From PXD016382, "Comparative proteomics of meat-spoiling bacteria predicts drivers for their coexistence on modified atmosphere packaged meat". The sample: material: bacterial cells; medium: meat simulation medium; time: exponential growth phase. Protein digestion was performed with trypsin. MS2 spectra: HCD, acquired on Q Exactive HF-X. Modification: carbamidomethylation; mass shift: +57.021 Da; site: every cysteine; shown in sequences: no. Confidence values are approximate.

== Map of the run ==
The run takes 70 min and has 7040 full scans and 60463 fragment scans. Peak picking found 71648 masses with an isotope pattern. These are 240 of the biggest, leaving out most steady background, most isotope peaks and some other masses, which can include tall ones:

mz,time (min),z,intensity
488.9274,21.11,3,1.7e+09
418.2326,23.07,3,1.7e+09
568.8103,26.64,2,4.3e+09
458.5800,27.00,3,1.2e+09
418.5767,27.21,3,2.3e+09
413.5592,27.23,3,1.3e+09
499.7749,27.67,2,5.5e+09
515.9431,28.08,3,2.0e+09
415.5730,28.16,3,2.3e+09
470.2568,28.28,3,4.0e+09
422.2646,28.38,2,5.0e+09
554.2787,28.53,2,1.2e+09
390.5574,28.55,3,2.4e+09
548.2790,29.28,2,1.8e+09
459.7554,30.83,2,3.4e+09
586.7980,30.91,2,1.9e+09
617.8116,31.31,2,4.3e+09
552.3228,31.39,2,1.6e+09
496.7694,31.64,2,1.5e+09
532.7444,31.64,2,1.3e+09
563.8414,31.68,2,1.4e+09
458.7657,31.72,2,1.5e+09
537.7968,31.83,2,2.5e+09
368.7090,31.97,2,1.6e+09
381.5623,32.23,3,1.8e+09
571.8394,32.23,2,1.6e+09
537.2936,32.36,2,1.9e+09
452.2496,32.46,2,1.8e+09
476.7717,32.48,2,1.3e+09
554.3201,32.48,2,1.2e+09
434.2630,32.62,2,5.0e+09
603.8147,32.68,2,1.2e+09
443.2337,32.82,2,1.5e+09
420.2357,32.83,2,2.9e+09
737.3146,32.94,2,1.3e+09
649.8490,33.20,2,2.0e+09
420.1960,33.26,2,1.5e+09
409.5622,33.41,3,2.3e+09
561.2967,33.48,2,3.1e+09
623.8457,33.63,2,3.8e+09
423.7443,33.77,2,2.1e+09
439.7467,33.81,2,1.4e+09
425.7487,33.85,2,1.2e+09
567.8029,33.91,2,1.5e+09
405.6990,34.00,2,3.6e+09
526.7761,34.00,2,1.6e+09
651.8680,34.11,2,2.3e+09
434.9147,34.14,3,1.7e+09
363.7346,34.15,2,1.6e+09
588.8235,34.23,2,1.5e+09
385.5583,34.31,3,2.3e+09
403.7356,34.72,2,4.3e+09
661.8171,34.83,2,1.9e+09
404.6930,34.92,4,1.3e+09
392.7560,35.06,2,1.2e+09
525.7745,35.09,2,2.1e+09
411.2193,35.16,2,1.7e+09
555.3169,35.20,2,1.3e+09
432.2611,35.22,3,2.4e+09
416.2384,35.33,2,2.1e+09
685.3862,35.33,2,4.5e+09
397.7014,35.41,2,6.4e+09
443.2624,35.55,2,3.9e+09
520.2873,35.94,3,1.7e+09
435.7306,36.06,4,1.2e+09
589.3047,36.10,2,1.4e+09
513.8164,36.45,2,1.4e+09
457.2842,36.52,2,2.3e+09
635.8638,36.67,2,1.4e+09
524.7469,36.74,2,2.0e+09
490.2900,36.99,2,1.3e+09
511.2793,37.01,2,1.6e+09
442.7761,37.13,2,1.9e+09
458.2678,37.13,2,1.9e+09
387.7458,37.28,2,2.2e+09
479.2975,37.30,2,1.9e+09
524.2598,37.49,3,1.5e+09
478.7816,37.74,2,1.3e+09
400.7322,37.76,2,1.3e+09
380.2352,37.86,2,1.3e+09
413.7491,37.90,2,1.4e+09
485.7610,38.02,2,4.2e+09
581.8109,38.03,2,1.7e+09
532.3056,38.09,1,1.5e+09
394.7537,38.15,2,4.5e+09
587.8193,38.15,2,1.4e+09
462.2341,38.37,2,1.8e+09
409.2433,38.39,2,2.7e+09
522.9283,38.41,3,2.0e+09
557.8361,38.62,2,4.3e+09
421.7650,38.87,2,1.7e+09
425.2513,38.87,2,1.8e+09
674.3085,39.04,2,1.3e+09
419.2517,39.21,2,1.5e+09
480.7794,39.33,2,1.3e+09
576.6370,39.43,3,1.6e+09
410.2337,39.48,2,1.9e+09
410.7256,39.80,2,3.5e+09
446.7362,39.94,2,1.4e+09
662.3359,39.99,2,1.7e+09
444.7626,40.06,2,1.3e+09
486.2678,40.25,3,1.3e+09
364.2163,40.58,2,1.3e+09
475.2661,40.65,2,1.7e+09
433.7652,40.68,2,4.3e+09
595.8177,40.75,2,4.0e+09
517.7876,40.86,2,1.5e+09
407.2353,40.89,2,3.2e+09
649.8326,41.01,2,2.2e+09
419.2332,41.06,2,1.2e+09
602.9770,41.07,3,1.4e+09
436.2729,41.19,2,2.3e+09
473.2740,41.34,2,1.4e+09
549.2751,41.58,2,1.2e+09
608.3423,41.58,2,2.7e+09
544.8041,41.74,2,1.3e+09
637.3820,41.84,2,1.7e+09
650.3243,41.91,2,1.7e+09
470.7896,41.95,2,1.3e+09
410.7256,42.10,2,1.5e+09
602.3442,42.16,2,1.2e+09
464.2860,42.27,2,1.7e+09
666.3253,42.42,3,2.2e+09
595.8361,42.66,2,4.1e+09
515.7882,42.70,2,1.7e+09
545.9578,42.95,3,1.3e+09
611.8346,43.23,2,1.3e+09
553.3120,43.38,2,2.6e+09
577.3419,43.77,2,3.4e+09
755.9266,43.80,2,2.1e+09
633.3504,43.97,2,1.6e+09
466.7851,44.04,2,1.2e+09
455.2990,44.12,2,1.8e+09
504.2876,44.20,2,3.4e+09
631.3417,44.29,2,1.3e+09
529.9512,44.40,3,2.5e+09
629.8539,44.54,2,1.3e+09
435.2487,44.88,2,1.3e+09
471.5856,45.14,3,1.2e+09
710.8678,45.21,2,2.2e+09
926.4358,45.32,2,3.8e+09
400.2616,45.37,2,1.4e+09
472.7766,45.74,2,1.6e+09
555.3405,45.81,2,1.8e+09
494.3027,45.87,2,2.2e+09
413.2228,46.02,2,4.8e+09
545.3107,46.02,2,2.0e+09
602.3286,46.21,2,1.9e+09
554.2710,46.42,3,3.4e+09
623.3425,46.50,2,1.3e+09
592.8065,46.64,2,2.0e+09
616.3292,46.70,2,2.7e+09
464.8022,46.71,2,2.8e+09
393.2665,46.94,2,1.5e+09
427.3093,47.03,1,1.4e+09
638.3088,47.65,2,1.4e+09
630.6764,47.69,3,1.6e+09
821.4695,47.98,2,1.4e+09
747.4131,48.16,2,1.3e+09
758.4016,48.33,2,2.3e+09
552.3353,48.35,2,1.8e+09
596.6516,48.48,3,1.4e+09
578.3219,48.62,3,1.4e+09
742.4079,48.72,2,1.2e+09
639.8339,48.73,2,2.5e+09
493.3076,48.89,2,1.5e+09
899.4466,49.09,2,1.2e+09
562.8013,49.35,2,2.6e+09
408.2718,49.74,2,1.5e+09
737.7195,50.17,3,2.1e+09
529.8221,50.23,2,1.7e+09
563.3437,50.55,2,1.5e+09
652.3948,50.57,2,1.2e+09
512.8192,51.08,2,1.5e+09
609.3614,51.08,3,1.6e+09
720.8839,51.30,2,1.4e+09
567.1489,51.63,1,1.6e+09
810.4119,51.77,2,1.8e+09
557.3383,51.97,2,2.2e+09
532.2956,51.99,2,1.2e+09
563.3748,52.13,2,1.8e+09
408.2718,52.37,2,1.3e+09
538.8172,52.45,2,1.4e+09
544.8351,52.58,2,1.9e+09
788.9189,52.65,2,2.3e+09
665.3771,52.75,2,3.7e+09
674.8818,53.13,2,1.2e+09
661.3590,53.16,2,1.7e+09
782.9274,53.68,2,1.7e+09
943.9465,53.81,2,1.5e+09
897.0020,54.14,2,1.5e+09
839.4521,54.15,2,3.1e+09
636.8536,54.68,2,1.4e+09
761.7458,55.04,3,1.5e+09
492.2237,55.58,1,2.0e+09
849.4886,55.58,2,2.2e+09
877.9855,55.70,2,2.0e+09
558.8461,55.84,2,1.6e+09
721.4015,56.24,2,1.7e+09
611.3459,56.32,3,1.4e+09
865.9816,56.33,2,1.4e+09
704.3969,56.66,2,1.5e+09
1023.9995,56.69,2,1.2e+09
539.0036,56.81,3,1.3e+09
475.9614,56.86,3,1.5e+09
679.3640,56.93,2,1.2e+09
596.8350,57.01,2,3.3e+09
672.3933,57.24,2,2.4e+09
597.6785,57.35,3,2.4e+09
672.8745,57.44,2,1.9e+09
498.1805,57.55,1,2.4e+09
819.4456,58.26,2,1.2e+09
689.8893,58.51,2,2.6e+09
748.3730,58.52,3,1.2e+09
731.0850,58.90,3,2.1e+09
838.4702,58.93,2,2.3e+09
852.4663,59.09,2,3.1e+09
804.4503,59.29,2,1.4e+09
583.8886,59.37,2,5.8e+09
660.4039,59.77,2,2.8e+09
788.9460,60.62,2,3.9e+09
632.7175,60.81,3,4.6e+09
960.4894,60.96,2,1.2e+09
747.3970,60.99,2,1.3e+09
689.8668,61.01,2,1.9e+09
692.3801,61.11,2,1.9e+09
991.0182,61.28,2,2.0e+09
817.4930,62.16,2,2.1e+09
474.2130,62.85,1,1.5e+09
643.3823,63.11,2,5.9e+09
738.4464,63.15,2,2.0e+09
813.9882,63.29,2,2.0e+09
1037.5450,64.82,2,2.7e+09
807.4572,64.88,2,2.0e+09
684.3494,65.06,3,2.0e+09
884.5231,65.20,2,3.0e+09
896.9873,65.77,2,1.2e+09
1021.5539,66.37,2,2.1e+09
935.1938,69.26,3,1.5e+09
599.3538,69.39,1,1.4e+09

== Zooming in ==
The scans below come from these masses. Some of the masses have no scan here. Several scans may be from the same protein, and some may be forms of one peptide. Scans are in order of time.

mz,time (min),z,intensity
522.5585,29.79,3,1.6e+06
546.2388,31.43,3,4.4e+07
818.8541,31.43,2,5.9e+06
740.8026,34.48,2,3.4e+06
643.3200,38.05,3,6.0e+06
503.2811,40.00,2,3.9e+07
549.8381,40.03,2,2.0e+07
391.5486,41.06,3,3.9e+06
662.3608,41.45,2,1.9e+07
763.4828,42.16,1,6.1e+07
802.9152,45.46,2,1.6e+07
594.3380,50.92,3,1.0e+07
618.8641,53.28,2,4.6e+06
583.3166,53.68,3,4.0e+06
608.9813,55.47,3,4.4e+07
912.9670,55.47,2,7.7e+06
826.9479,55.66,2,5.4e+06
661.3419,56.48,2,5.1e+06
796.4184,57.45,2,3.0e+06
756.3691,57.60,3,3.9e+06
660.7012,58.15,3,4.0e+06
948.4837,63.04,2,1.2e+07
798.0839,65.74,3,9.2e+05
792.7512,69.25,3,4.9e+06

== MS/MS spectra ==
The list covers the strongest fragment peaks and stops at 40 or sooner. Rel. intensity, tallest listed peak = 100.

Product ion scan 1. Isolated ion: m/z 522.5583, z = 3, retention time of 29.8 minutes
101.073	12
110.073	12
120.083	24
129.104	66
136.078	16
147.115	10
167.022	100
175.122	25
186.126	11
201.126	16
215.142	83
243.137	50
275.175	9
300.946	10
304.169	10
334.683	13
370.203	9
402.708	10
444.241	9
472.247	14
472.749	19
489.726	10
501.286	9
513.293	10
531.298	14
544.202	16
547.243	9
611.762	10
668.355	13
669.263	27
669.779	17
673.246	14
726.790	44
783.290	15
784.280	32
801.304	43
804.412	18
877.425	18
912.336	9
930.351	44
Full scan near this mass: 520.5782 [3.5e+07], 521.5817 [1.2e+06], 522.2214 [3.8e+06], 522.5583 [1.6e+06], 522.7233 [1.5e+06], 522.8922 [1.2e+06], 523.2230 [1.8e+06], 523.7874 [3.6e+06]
Best hit: LDDEDEMEEERR
Confidence: strong, 95%
Assignments: y1 175.122 | a2 201.126 | y7++ 489.726 | y8++ 547.243 | y9++ 611.762 | y11++ 726.790

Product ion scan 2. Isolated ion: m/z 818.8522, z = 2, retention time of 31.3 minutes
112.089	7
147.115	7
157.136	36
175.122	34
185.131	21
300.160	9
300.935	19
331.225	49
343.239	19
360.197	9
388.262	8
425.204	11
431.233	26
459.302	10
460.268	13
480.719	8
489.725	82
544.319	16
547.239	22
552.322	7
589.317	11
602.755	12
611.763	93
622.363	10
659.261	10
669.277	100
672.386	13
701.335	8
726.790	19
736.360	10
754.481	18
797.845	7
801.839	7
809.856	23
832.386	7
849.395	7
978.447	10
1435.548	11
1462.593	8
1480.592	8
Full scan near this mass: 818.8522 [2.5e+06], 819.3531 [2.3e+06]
Relative to scan 1, this peptide measures about 71.04 Da heavier. The peaks in common include that scan's y1, y7++, y8++, y9++ and y11++.
Best hit: ALDDEDEMEEERR
Confidence: very strong, 99%
Assignments: imm. R-NH3 112.089 | a2 157.136 | y1 175.122 | b2 185.131 | b3 300.160 | y2 331.225 | y6++ 425.204 | y3 460.268 | y7-H2O++ 480.719 | y7++ 489.725 | y8++ 547.239 | y4 589.317 | y9-H2O++ 602.755 | y9++ 611.763 | b6 659.261 | y10++ 669.277 | y5-NH3 701.335 | y11++ 726.790 | y6 849.395 | y7 978.447 | y11-NH3 1435.548 | b12 1462.593

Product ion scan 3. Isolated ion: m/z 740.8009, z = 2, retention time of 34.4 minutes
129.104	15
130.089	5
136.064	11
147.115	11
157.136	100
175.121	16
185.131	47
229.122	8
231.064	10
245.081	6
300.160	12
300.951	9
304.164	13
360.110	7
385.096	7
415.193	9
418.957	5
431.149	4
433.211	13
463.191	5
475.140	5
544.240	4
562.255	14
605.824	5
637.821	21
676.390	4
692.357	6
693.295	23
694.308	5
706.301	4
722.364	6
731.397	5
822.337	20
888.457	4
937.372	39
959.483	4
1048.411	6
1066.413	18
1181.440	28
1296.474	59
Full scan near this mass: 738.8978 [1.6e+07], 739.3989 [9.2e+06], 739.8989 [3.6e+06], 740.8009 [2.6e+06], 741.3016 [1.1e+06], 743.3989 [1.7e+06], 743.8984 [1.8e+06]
Relative to scan 2, the neutral mass is about 156.10 Da lighter. Shared peaks include that scan's b2, b3 and y1. Moved by the same mass: that scan's y3 to 304.164 (y2 here), y4 to 433.211 (y3 here), y6 to 693.295 (y5 here), y7 to 822.337 (y6 here).
Best hit: ALDDEDEMEEER
Confidence: very strong, 99%
Assignments: a2 157.136 | y1 175.121 | b2 185.131 | int(LD) 229.122 | int(DD) 231.064 | int(DE) 245.081 | b3 300.160 | y2 304.164 | int(DDE) 360.110 | b4 415.193 | y3 433.211 | int(DDED) 475.140 | y4-H2O 544.240 | y4 562.255 | y5 693.295 | y6 822.337 | y7 937.372 | y8 1066.413 | y9 1181.440 | y10 1296.474

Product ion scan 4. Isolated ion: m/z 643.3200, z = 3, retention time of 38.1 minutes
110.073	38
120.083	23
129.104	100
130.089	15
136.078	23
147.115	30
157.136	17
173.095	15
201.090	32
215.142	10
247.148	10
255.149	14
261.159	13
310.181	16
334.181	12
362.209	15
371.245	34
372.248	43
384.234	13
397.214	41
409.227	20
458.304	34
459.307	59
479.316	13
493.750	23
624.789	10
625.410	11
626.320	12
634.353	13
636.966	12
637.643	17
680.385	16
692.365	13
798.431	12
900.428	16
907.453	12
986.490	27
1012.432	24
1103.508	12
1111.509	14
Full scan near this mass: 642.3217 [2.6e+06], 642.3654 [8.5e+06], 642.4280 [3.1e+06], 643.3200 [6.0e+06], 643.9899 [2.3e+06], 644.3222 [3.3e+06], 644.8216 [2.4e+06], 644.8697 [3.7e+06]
Best hit: KFQYIHVDEYQDTNK
Confidence: very strong, 99%
Assignments: imm. H 110.073 | imm. F 120.083 | y1-H2O 129.104 | y1-NH3 130.089 | imm. Y 136.078 | y1 147.115 | y3-NH3++ 173.095 | y2 261.159 | y3 362.209 | b6++ 409.227 | y10++ 624.789 | precursor-NH3+++ 637.643 | b5 680.385 | y14++ 900.428 | y8 1012.432 | y9 1111.509

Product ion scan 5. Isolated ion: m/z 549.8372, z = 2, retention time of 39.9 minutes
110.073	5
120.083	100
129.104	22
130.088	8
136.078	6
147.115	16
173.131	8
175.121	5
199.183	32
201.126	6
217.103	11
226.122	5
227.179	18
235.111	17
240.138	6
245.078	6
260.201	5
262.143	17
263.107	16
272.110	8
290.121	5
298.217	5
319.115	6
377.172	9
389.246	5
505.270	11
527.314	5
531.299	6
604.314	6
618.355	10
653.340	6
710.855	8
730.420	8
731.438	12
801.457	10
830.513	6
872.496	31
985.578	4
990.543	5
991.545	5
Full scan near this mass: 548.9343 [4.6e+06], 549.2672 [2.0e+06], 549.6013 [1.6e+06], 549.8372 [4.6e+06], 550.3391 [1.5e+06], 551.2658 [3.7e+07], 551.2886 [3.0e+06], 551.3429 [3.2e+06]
Best hit: ILAAANGVIEK
Confidence: very strong, 98%
Assignments: y1-H2O 129.104 | y1-NH3 130.088 | y1 147.115 | a2 199.183 | b2 227.179 | b3 298.217 | y3 389.246 | y7 730.420 | y8 801.457 | y9 872.496 | y10 985.578

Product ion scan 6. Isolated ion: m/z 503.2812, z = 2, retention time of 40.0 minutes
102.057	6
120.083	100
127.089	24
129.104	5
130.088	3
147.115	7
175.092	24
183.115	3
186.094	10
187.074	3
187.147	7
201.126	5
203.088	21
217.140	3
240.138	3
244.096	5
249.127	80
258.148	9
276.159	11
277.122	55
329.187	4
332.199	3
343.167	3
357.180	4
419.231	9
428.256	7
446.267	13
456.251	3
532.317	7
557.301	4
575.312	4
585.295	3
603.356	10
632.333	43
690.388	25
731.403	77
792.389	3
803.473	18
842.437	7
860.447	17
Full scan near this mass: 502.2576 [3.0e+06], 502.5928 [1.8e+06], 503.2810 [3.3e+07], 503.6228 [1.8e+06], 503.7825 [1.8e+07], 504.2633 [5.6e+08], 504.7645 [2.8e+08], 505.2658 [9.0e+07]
Best hit: AMLSAISNAK
Confidence: very strong, 99%
Assignments: y1-H2O 129.104 | y1-NH3 130.088 | y1 147.115 | a2 175.092 | y2-NH3 201.126 | b2 203.088 | y5-NH3++ 258.148 | y3 332.199 | y4 419.231 | y5 532.317 | y6 603.356 | y7 690.388 | y8 803.473
Further peaks fit a co-eluting peptide: FEVGEGIEK (2+, m/z 504.26): y2 276.159 | b2 277.122 | y4 446.267 | y5 575.312 | y6 632.333 | y7 731.403 | y8 860.447

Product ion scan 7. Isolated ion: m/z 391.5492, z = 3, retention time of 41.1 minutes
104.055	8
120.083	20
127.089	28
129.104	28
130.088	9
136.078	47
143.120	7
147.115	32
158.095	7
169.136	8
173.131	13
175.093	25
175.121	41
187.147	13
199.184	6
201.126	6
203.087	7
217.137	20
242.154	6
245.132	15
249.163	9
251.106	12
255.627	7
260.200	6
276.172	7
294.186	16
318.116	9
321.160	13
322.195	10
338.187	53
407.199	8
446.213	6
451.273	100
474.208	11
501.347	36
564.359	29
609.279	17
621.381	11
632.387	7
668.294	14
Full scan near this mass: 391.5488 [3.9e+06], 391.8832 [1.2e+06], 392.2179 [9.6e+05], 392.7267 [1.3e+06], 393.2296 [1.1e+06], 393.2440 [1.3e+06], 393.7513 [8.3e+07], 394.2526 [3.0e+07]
Best hit: YKDMAILYR
Confidence: very strong, 98%
Assignments: imm. M 104.055 | imm. Y 136.078 | y1-NH3 158.095 | int(MA-CO) 175.093 | y1 175.121 | int(MA) 203.087 | int(DMA) 318.116 | y2-NH3 321.160 | y2 338.187 | b3 407.199 | int(KDMA) 446.213 | y3 451.273 | y4 564.359 | b5 609.279

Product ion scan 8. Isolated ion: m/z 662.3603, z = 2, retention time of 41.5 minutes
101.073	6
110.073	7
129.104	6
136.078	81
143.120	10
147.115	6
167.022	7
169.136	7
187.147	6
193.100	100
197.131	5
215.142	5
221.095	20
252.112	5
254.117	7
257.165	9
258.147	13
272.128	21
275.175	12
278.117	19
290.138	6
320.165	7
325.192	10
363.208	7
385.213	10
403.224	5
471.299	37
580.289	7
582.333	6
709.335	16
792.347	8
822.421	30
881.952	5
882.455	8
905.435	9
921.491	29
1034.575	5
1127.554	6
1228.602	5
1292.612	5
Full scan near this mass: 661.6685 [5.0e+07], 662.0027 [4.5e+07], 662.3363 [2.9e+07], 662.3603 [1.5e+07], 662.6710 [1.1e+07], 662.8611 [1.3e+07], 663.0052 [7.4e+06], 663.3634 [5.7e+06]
Best hit: STTIVLEQNYR
Confidence: very strong, 99%
Assignments: imm. Q 101.073 | imm. Y 136.078 | b3-H2O 272.128 | b3 290.138 | b4-H2O 385.213 | b4 403.224 | y4 580.289 | y5 709.335 | y6 822.421 | y7 921.491 | y8 1034.575
Further peaks fit a co-eluting peptide: GYGIINHTYDSYQPVQK (3+, m/z 661.67): y1 147.115 | b2 221.095 | y2 275.175 | b3 278.117 | y4 471.299 | y9 1127.554 | y10 1228.602

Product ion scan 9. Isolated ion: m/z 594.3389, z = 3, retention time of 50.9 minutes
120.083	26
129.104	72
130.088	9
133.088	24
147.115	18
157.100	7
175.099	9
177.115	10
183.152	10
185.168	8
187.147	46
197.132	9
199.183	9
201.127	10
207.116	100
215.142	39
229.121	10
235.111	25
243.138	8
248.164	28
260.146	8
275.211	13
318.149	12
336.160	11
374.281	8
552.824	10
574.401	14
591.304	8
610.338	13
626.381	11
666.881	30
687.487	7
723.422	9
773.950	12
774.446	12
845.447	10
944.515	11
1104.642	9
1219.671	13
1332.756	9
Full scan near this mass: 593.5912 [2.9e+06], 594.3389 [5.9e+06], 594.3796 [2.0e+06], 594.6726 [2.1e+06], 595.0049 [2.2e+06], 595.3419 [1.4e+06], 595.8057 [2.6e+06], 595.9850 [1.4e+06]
Best hit: SFTILDSSDQLTVVKK
Confidence: very strong, 99%
Assignments: imm. F 120.083 | y1-H2O 129.104 | y1-NH3 130.088 | y1 147.115 | int(TI-CO) 187.147 | int(TI-H2O) 197.132 | int(TV) 201.127 | a2 207.116 | int(TI) 215.142 | int(LD) 229.121 | b2 235.111 | y2 275.211 | b3-H2O 318.149 | b3 336.160 | y3 374.281 | y10++ 552.824 | y5 574.401 | y11++ 610.338 | y12++ 666.881 | y6 687.487 | y13++ 723.422 | y14++ 773.950 | y14++ M+1 774.446 | y10 1104.642 | y11 1219.671 | y12 1332.756

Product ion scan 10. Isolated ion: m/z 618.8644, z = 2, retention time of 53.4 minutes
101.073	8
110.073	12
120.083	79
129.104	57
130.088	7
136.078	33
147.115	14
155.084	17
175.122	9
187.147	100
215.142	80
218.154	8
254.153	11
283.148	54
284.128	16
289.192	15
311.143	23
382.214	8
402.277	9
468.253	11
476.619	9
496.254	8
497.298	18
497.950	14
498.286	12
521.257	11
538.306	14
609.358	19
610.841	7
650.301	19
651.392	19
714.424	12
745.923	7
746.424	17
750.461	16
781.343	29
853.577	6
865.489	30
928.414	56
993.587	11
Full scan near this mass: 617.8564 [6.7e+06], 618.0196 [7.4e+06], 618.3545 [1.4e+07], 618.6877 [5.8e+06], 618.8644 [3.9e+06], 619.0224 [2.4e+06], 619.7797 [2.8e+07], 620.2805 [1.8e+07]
Best hit: EIKDVLSYLR picked at isotope +1
Confidence: very strong, 99%
Assignments: imm. Y 136.078 | y1 175.122 | a2 215.142 | b4-H2O 468.253 | y8++ 497.298 | y4 538.306 | precursor-H2O++ 609.358 | y5 651.392 | y6 750.461 | y7 865.489 | y8 993.587

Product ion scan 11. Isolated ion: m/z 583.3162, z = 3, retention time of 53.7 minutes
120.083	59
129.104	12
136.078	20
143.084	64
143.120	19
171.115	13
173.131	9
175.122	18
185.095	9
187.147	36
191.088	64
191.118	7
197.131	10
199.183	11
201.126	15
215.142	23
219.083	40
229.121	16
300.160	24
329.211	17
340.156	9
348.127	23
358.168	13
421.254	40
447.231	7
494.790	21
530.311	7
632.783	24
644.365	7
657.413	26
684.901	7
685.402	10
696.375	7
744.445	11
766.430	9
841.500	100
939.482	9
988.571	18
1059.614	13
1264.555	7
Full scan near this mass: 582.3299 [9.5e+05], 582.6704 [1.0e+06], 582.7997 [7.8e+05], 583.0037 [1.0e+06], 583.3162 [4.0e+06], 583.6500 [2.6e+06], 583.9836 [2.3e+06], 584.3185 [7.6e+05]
Best hit: SMELDIAFPSPTGVKR
Confidence: very strong, 99%
Assignments: imm. F 120.083 | y1 175.122 | int(PS) 185.095 | a2 191.088 | int(LD-CO) 201.126 | b2 219.083 | int(LD) 229.121 | int(DIA) 300.160 | y6++ 329.211 | int(ELD-H2O) 340.156 | b3 348.127 | int(ELD) 358.168 | y8++ 421.254 | int(DIAF) 447.231 | y9++ 494.790 | y10++ 530.311 | y12++ 644.365 | y6 657.413 | y7 744.445 | y8 841.500 | y9 988.571 | y10 1059.614

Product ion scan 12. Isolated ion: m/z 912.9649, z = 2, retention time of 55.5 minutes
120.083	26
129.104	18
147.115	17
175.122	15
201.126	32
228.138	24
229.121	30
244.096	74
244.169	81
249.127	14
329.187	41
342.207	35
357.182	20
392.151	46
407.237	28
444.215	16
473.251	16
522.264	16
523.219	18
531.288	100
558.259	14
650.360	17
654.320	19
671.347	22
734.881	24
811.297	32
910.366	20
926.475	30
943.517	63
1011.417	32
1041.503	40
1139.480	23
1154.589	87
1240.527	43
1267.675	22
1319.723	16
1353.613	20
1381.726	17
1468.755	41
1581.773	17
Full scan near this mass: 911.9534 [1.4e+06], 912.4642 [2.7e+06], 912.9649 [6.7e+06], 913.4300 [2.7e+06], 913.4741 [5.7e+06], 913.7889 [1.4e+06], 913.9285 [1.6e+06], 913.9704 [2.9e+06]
Best hit: GADISNILDFEKDYPK
Confidence: very strong, 99%
Assignments: imm. F 120.083 | y1-H2O 129.104 | y1 147.115 | int(IS) 201.126 | int(NI) 228.138 | int(DI) 229.121 | b3 244.096 | y2 244.169 | a4 329.187 | int(ILD) 342.207 | b4 357.182 | int(DFE) 392.151 | y3 407.237 | b5 444.215 | y4 522.264 | b6 558.259 | y5 650.360 | b7-NH3 654.320 | b7 671.347 | y12++ 734.881 | y7 926.475 | y8 1041.503 | y9 1154.589 | y10 1267.675 | y11 1381.726 | y12 1468.755 | b14 1581.773

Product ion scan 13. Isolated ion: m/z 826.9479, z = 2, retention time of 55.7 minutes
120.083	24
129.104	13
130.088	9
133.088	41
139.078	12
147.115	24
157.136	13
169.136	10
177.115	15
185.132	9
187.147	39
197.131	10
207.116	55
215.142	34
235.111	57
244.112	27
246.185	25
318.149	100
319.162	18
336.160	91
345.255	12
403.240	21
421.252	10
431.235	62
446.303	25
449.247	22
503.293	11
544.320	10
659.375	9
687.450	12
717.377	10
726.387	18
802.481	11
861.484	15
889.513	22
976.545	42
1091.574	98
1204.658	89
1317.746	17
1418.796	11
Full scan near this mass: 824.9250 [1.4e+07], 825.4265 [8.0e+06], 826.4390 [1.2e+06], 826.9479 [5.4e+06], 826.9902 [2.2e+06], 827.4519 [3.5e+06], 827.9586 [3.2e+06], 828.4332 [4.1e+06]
Against scan 9, the neutral mass is about 128.11 Da lighter. The peaks in common include that scan's b2, b3 and y1. Moved by the same mass, divided by the ion's charge: that scan's y10 to 976.545 (y9 here), y11 to 1091.574 (y10 here), y12 to 1204.658 (y11 here), y13++ to 659.375 (y12++ here).
Best hit: SFTILDSSDQLTVVK
Confidence: strong, 90%
Assignments: imm. F 120.083 | y1-H2O 129.104 | y1-NH3 130.088 | y1 147.115 | int(TI-CO) 187.147 | int(TI-H2O) 197.131 | a2 207.116 | int(TI) 215.142 | b2 235.111 | y2 246.185 | b3-H2O 318.149 | b3 336.160 | y3 345.255 | a4 421.252 | b4-H2O 431.235 | y4 446.303 | b4 449.247 | b5-H2O 544.320 | y12++ 659.375 | y6 687.450 | y7 802.481 | y8 889.513 | y9 976.545 | y10 1091.574 | y11 1204.658 | y12 1317.746 | y13 1418.796

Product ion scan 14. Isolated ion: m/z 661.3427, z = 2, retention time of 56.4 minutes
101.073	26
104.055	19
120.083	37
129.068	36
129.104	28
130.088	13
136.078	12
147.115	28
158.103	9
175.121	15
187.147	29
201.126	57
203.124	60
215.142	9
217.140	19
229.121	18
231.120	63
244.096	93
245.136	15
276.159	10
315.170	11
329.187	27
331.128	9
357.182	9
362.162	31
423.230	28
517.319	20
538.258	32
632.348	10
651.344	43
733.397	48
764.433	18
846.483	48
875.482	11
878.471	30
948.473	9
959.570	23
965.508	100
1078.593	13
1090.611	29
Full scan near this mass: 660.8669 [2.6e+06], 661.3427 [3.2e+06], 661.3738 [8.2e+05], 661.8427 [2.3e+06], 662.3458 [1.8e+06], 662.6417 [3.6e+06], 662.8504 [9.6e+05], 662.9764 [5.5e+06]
Relative to scan 12, this peptide measures about 503.24 Da lighter. The peaks in common include that scan's b3, b4 and y1. Moved by the same mass: scan 12's y7 to 423.230 (y3 here), y8 to 538.258 (y4 here), y9 to 651.344 (y5 here), y10 to 764.433 (y6 here), y11 to 878.471 (y7 here).
Best hit: GADISNILDFEK
Confidence: very strong, 99%
Assignments: a2 101.073 | imm. F 120.083 | b2 129.068 | y1-H2O 129.104 | y1-NH3 130.088 | y1 147.115 | int(IS) 201.126 | int(DI) 229.121 | b3 244.096 | y2 276.159 | int(ISN) 315.170 | a4 329.187 | b4 357.182 | y3 423.230 | y4 538.258 | y5 651.344 | y6 764.433 | y7 878.471 | y8-NH3 948.473 | y8 965.508 | y9 1078.593

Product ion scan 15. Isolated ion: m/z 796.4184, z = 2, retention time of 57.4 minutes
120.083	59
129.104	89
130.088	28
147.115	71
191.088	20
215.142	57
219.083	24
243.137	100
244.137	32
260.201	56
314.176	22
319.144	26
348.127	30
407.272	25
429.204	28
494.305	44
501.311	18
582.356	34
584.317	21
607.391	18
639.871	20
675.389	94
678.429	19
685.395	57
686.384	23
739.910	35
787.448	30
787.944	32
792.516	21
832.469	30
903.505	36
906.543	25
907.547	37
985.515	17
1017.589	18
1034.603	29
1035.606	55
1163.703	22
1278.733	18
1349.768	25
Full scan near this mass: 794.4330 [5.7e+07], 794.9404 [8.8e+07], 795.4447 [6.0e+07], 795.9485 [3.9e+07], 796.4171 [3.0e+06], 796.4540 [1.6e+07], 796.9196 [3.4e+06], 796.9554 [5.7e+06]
Relative to scan 11, this peptide measures about 156.10 Da lighter. The peaks in common include that scan's b2 and b3. Shifted by that mass: that scan's y6 to 501.311 (y5 here), y8 to 685.395 (y7 here), y9 to 832.469 (y8 here), y10 to 903.505 (y9 here).
Best hit: SMELDIAFPSPTGVK
Confidence: very strong, 99%
Assignments: imm. F 120.083 | y1-H2O 129.104 | y1-NH3 130.088 | y1 147.115 | a2 191.088 | b2 219.083 | b3 348.127 | y5 501.311 | y7 685.395 | y8 832.469 | y9 903.505

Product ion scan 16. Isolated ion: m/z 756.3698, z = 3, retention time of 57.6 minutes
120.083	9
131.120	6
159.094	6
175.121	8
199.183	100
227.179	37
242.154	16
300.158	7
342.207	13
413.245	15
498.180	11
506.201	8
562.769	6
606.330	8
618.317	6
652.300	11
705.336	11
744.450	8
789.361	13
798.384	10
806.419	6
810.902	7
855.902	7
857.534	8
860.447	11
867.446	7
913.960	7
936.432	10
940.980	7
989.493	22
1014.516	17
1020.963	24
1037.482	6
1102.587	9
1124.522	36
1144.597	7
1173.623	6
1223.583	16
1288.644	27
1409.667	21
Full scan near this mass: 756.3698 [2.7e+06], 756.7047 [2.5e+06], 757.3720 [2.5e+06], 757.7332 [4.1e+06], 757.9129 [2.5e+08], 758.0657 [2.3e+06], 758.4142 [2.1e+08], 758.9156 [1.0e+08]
Best hit: ILGSDADSVWVSTFHSMCVR
Confidence: very strong, 99%
Assignments: imm. F 120.083 | imm. W 159.094 | y1 175.121 | a2 199.183 | b2 227.179 | y5 652.300 | y11++ 705.336 | y6 789.361 | y13++ 798.384 | y14++ 855.902 | y7 936.432 | y18++ 1020.963 | y8 1037.482 | y9 1124.522 | y10 1223.583 | y11 1409.667

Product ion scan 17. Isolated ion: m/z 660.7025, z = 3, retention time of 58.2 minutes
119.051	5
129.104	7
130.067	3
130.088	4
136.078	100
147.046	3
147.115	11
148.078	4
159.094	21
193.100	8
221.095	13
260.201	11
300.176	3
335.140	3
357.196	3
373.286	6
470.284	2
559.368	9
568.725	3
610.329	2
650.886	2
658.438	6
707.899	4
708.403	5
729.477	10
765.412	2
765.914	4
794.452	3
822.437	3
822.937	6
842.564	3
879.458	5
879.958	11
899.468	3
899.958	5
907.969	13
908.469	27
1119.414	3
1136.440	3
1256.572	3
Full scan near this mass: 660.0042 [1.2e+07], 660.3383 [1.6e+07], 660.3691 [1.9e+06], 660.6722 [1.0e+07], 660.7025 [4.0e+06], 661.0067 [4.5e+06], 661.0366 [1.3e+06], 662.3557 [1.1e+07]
Best hit: unknown

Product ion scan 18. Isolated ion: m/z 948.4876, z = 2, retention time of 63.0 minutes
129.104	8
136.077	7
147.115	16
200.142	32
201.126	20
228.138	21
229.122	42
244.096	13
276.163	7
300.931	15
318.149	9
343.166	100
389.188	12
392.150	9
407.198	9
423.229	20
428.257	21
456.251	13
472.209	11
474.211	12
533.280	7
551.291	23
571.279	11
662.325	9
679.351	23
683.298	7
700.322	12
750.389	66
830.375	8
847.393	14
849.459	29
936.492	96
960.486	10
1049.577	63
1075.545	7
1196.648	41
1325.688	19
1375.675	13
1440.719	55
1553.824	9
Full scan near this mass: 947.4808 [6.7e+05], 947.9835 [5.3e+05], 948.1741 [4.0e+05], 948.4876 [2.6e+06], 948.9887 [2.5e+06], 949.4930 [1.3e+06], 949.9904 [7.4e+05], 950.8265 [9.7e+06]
Best hit: VENIDEFLSVAQQFEK
Confidence: very strong, 99%
Assignments: y1-H2O 129.104 | y1 147.115 | int(NI-CO) 200.142 | a2 201.126 | int(NI) 228.138 | b2 229.122 | int(EN) 244.096 | b3 343.166 | int(DEF) 392.150 | y3 423.229 | a4 428.257 | b4 456.251 | int(ENID) 472.209 | y4-H2O 533.280 | y4 551.291 | b5 571.279 | y5-NH3 662.325 | y5 679.351 | b6-NH3 683.298 | b6 700.322 | y6 750.389 | b7-NH3 830.375 | b7 847.393 | y7 849.459 | y8 936.492 | b8 960.486 | y9 1049.577 | y10 1196.648 | y11 1325.688 | y12 1440.719

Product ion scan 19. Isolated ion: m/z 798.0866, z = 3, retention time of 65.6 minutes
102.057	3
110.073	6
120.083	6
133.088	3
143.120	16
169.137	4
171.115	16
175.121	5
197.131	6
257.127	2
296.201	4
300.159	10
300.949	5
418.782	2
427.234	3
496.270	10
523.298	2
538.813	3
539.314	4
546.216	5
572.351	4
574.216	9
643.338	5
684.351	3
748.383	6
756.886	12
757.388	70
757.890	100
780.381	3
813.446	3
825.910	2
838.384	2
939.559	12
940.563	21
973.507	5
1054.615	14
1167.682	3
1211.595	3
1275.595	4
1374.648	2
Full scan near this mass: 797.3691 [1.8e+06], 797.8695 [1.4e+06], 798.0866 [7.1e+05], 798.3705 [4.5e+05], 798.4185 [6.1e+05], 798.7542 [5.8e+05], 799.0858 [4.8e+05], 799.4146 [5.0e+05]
Best hit: GLEFPVVYLVGM[+15.9949]EEGIFPHSR
Confidence: very strong, 99%
Assignments: imm. E 102.057 | imm. H 110.073 | imm. F 120.083 | a2 143.120 | b2 171.115 | y1 175.121 | int(PVV) 296.201 | b3 300.159 | y4 496.270 | int(PVVYL) 572.351 | y5 643.338 | y7 813.446 | y14++ 825.910 | y17++ 973.507 | y11-CH4SO 1211.595 | y11 1275.595

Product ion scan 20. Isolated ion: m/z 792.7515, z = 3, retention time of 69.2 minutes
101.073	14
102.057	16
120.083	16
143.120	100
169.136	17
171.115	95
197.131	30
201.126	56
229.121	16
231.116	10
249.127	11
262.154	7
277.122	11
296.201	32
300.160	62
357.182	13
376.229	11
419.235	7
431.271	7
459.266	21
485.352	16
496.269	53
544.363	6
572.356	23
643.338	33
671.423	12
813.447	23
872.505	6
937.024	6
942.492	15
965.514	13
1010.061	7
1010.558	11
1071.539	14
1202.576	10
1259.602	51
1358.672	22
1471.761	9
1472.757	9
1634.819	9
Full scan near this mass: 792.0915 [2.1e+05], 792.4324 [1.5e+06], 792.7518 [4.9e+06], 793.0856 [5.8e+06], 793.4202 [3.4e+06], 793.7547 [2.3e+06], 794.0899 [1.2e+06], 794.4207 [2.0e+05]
Relative to scan 19, the neutral mass is about 16.01 Da lighter. Shared peaks include that scan's b2, b3, y4, y5 and y7. Moved by the same mass, divided by the ion's charge: scan 19's y11 to 1259.602, y17++ to 965.514.
Best hit: GLEFPVVYLVGMEEGIFPHSR
Confidence: very strong, 99%
Assignments: imm. E 102.057 | imm. F 120.083 | a2 143.120 | int(PV-CO) 169.136 | b2 171.115 | int(PV) 197.131 | int(EF-CO) 249.127 | y2 262.154 | int(EF) 277.122 | int(PVV) 296.201 | b3 300.160 | int(VYL) 376.229 | int(PVVY) 459.266 | y4 496.269 | int(PVVYL) 572.356 | y5 643.338 | int(PVVYLV) 671.423 | y7 813.447 | y8 942.492 | y17++ 965.514 | y9 1071.539 | y10 1202.576 | y11 1259.602 | y12 1358.672 | y13 1471.761 | y13 M+1 1472.757 | y14 1634.819

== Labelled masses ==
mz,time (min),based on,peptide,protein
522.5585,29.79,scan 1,LDDEDEMEEERR,pcrA
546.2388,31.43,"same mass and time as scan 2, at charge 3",ALDDEDEMEEERR,pcrA
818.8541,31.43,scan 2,ALDDEDEMEEERR,pcrA
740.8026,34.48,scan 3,ALDDEDEMEEER,pcrA
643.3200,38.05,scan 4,KFQYIHVDEYQDTNK,pcrA
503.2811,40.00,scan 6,AMLSAISNAK,pcrA
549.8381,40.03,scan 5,ILAAANGVIEK,pcrA
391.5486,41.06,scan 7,YKDMAILYR,pcrA
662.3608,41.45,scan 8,STTIVLEQNYR,pcrA
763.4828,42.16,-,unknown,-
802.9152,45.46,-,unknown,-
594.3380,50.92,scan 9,SFTILDSSDQLTVVKK,pcrA
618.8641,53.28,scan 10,EIKDVLSYLR picked at isotope +1,pcrA
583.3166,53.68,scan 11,SMELDIAFPSPTGVKR,pcrA
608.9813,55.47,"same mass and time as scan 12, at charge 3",GADISNILDFEKDYPK,pcrA
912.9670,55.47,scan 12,GADISNILDFEKDYPK,pcrA
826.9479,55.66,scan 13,SFTILDSSDQLTVVK,pcrA
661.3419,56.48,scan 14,GADISNILDFEK,pcrA
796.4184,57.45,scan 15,SMELDIAFPSPTGVK,pcrA
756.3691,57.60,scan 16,ILGSDADSVWVSTFHSMCVR,pcrA
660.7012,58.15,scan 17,unknown,-
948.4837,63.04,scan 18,VENIDEFLSVAQQFEK,pcrA
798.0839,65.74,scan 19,GLEFPVVYLVGM[+15.9949]EEGIFPHSR,pcrA
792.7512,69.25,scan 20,GLEFPVVYLVGMEEGIFPHSR,pcrA

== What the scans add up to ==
- Scans 1, 2, 3, 4, 5, 6, 7, 8, 9, 10, 11, 12, 13, 14, 15, 16, 18, 19 and 20: 18 peptides of ATP-dependent DNA helicase (pcrA, A0A2X0S2N2). These scans cover residues 79-98, 112-127, 143-152, 216-230, 261-287, 292-302, 349-357, 389-398, 507-522, 567-600 and 710-725 of its 736 residues.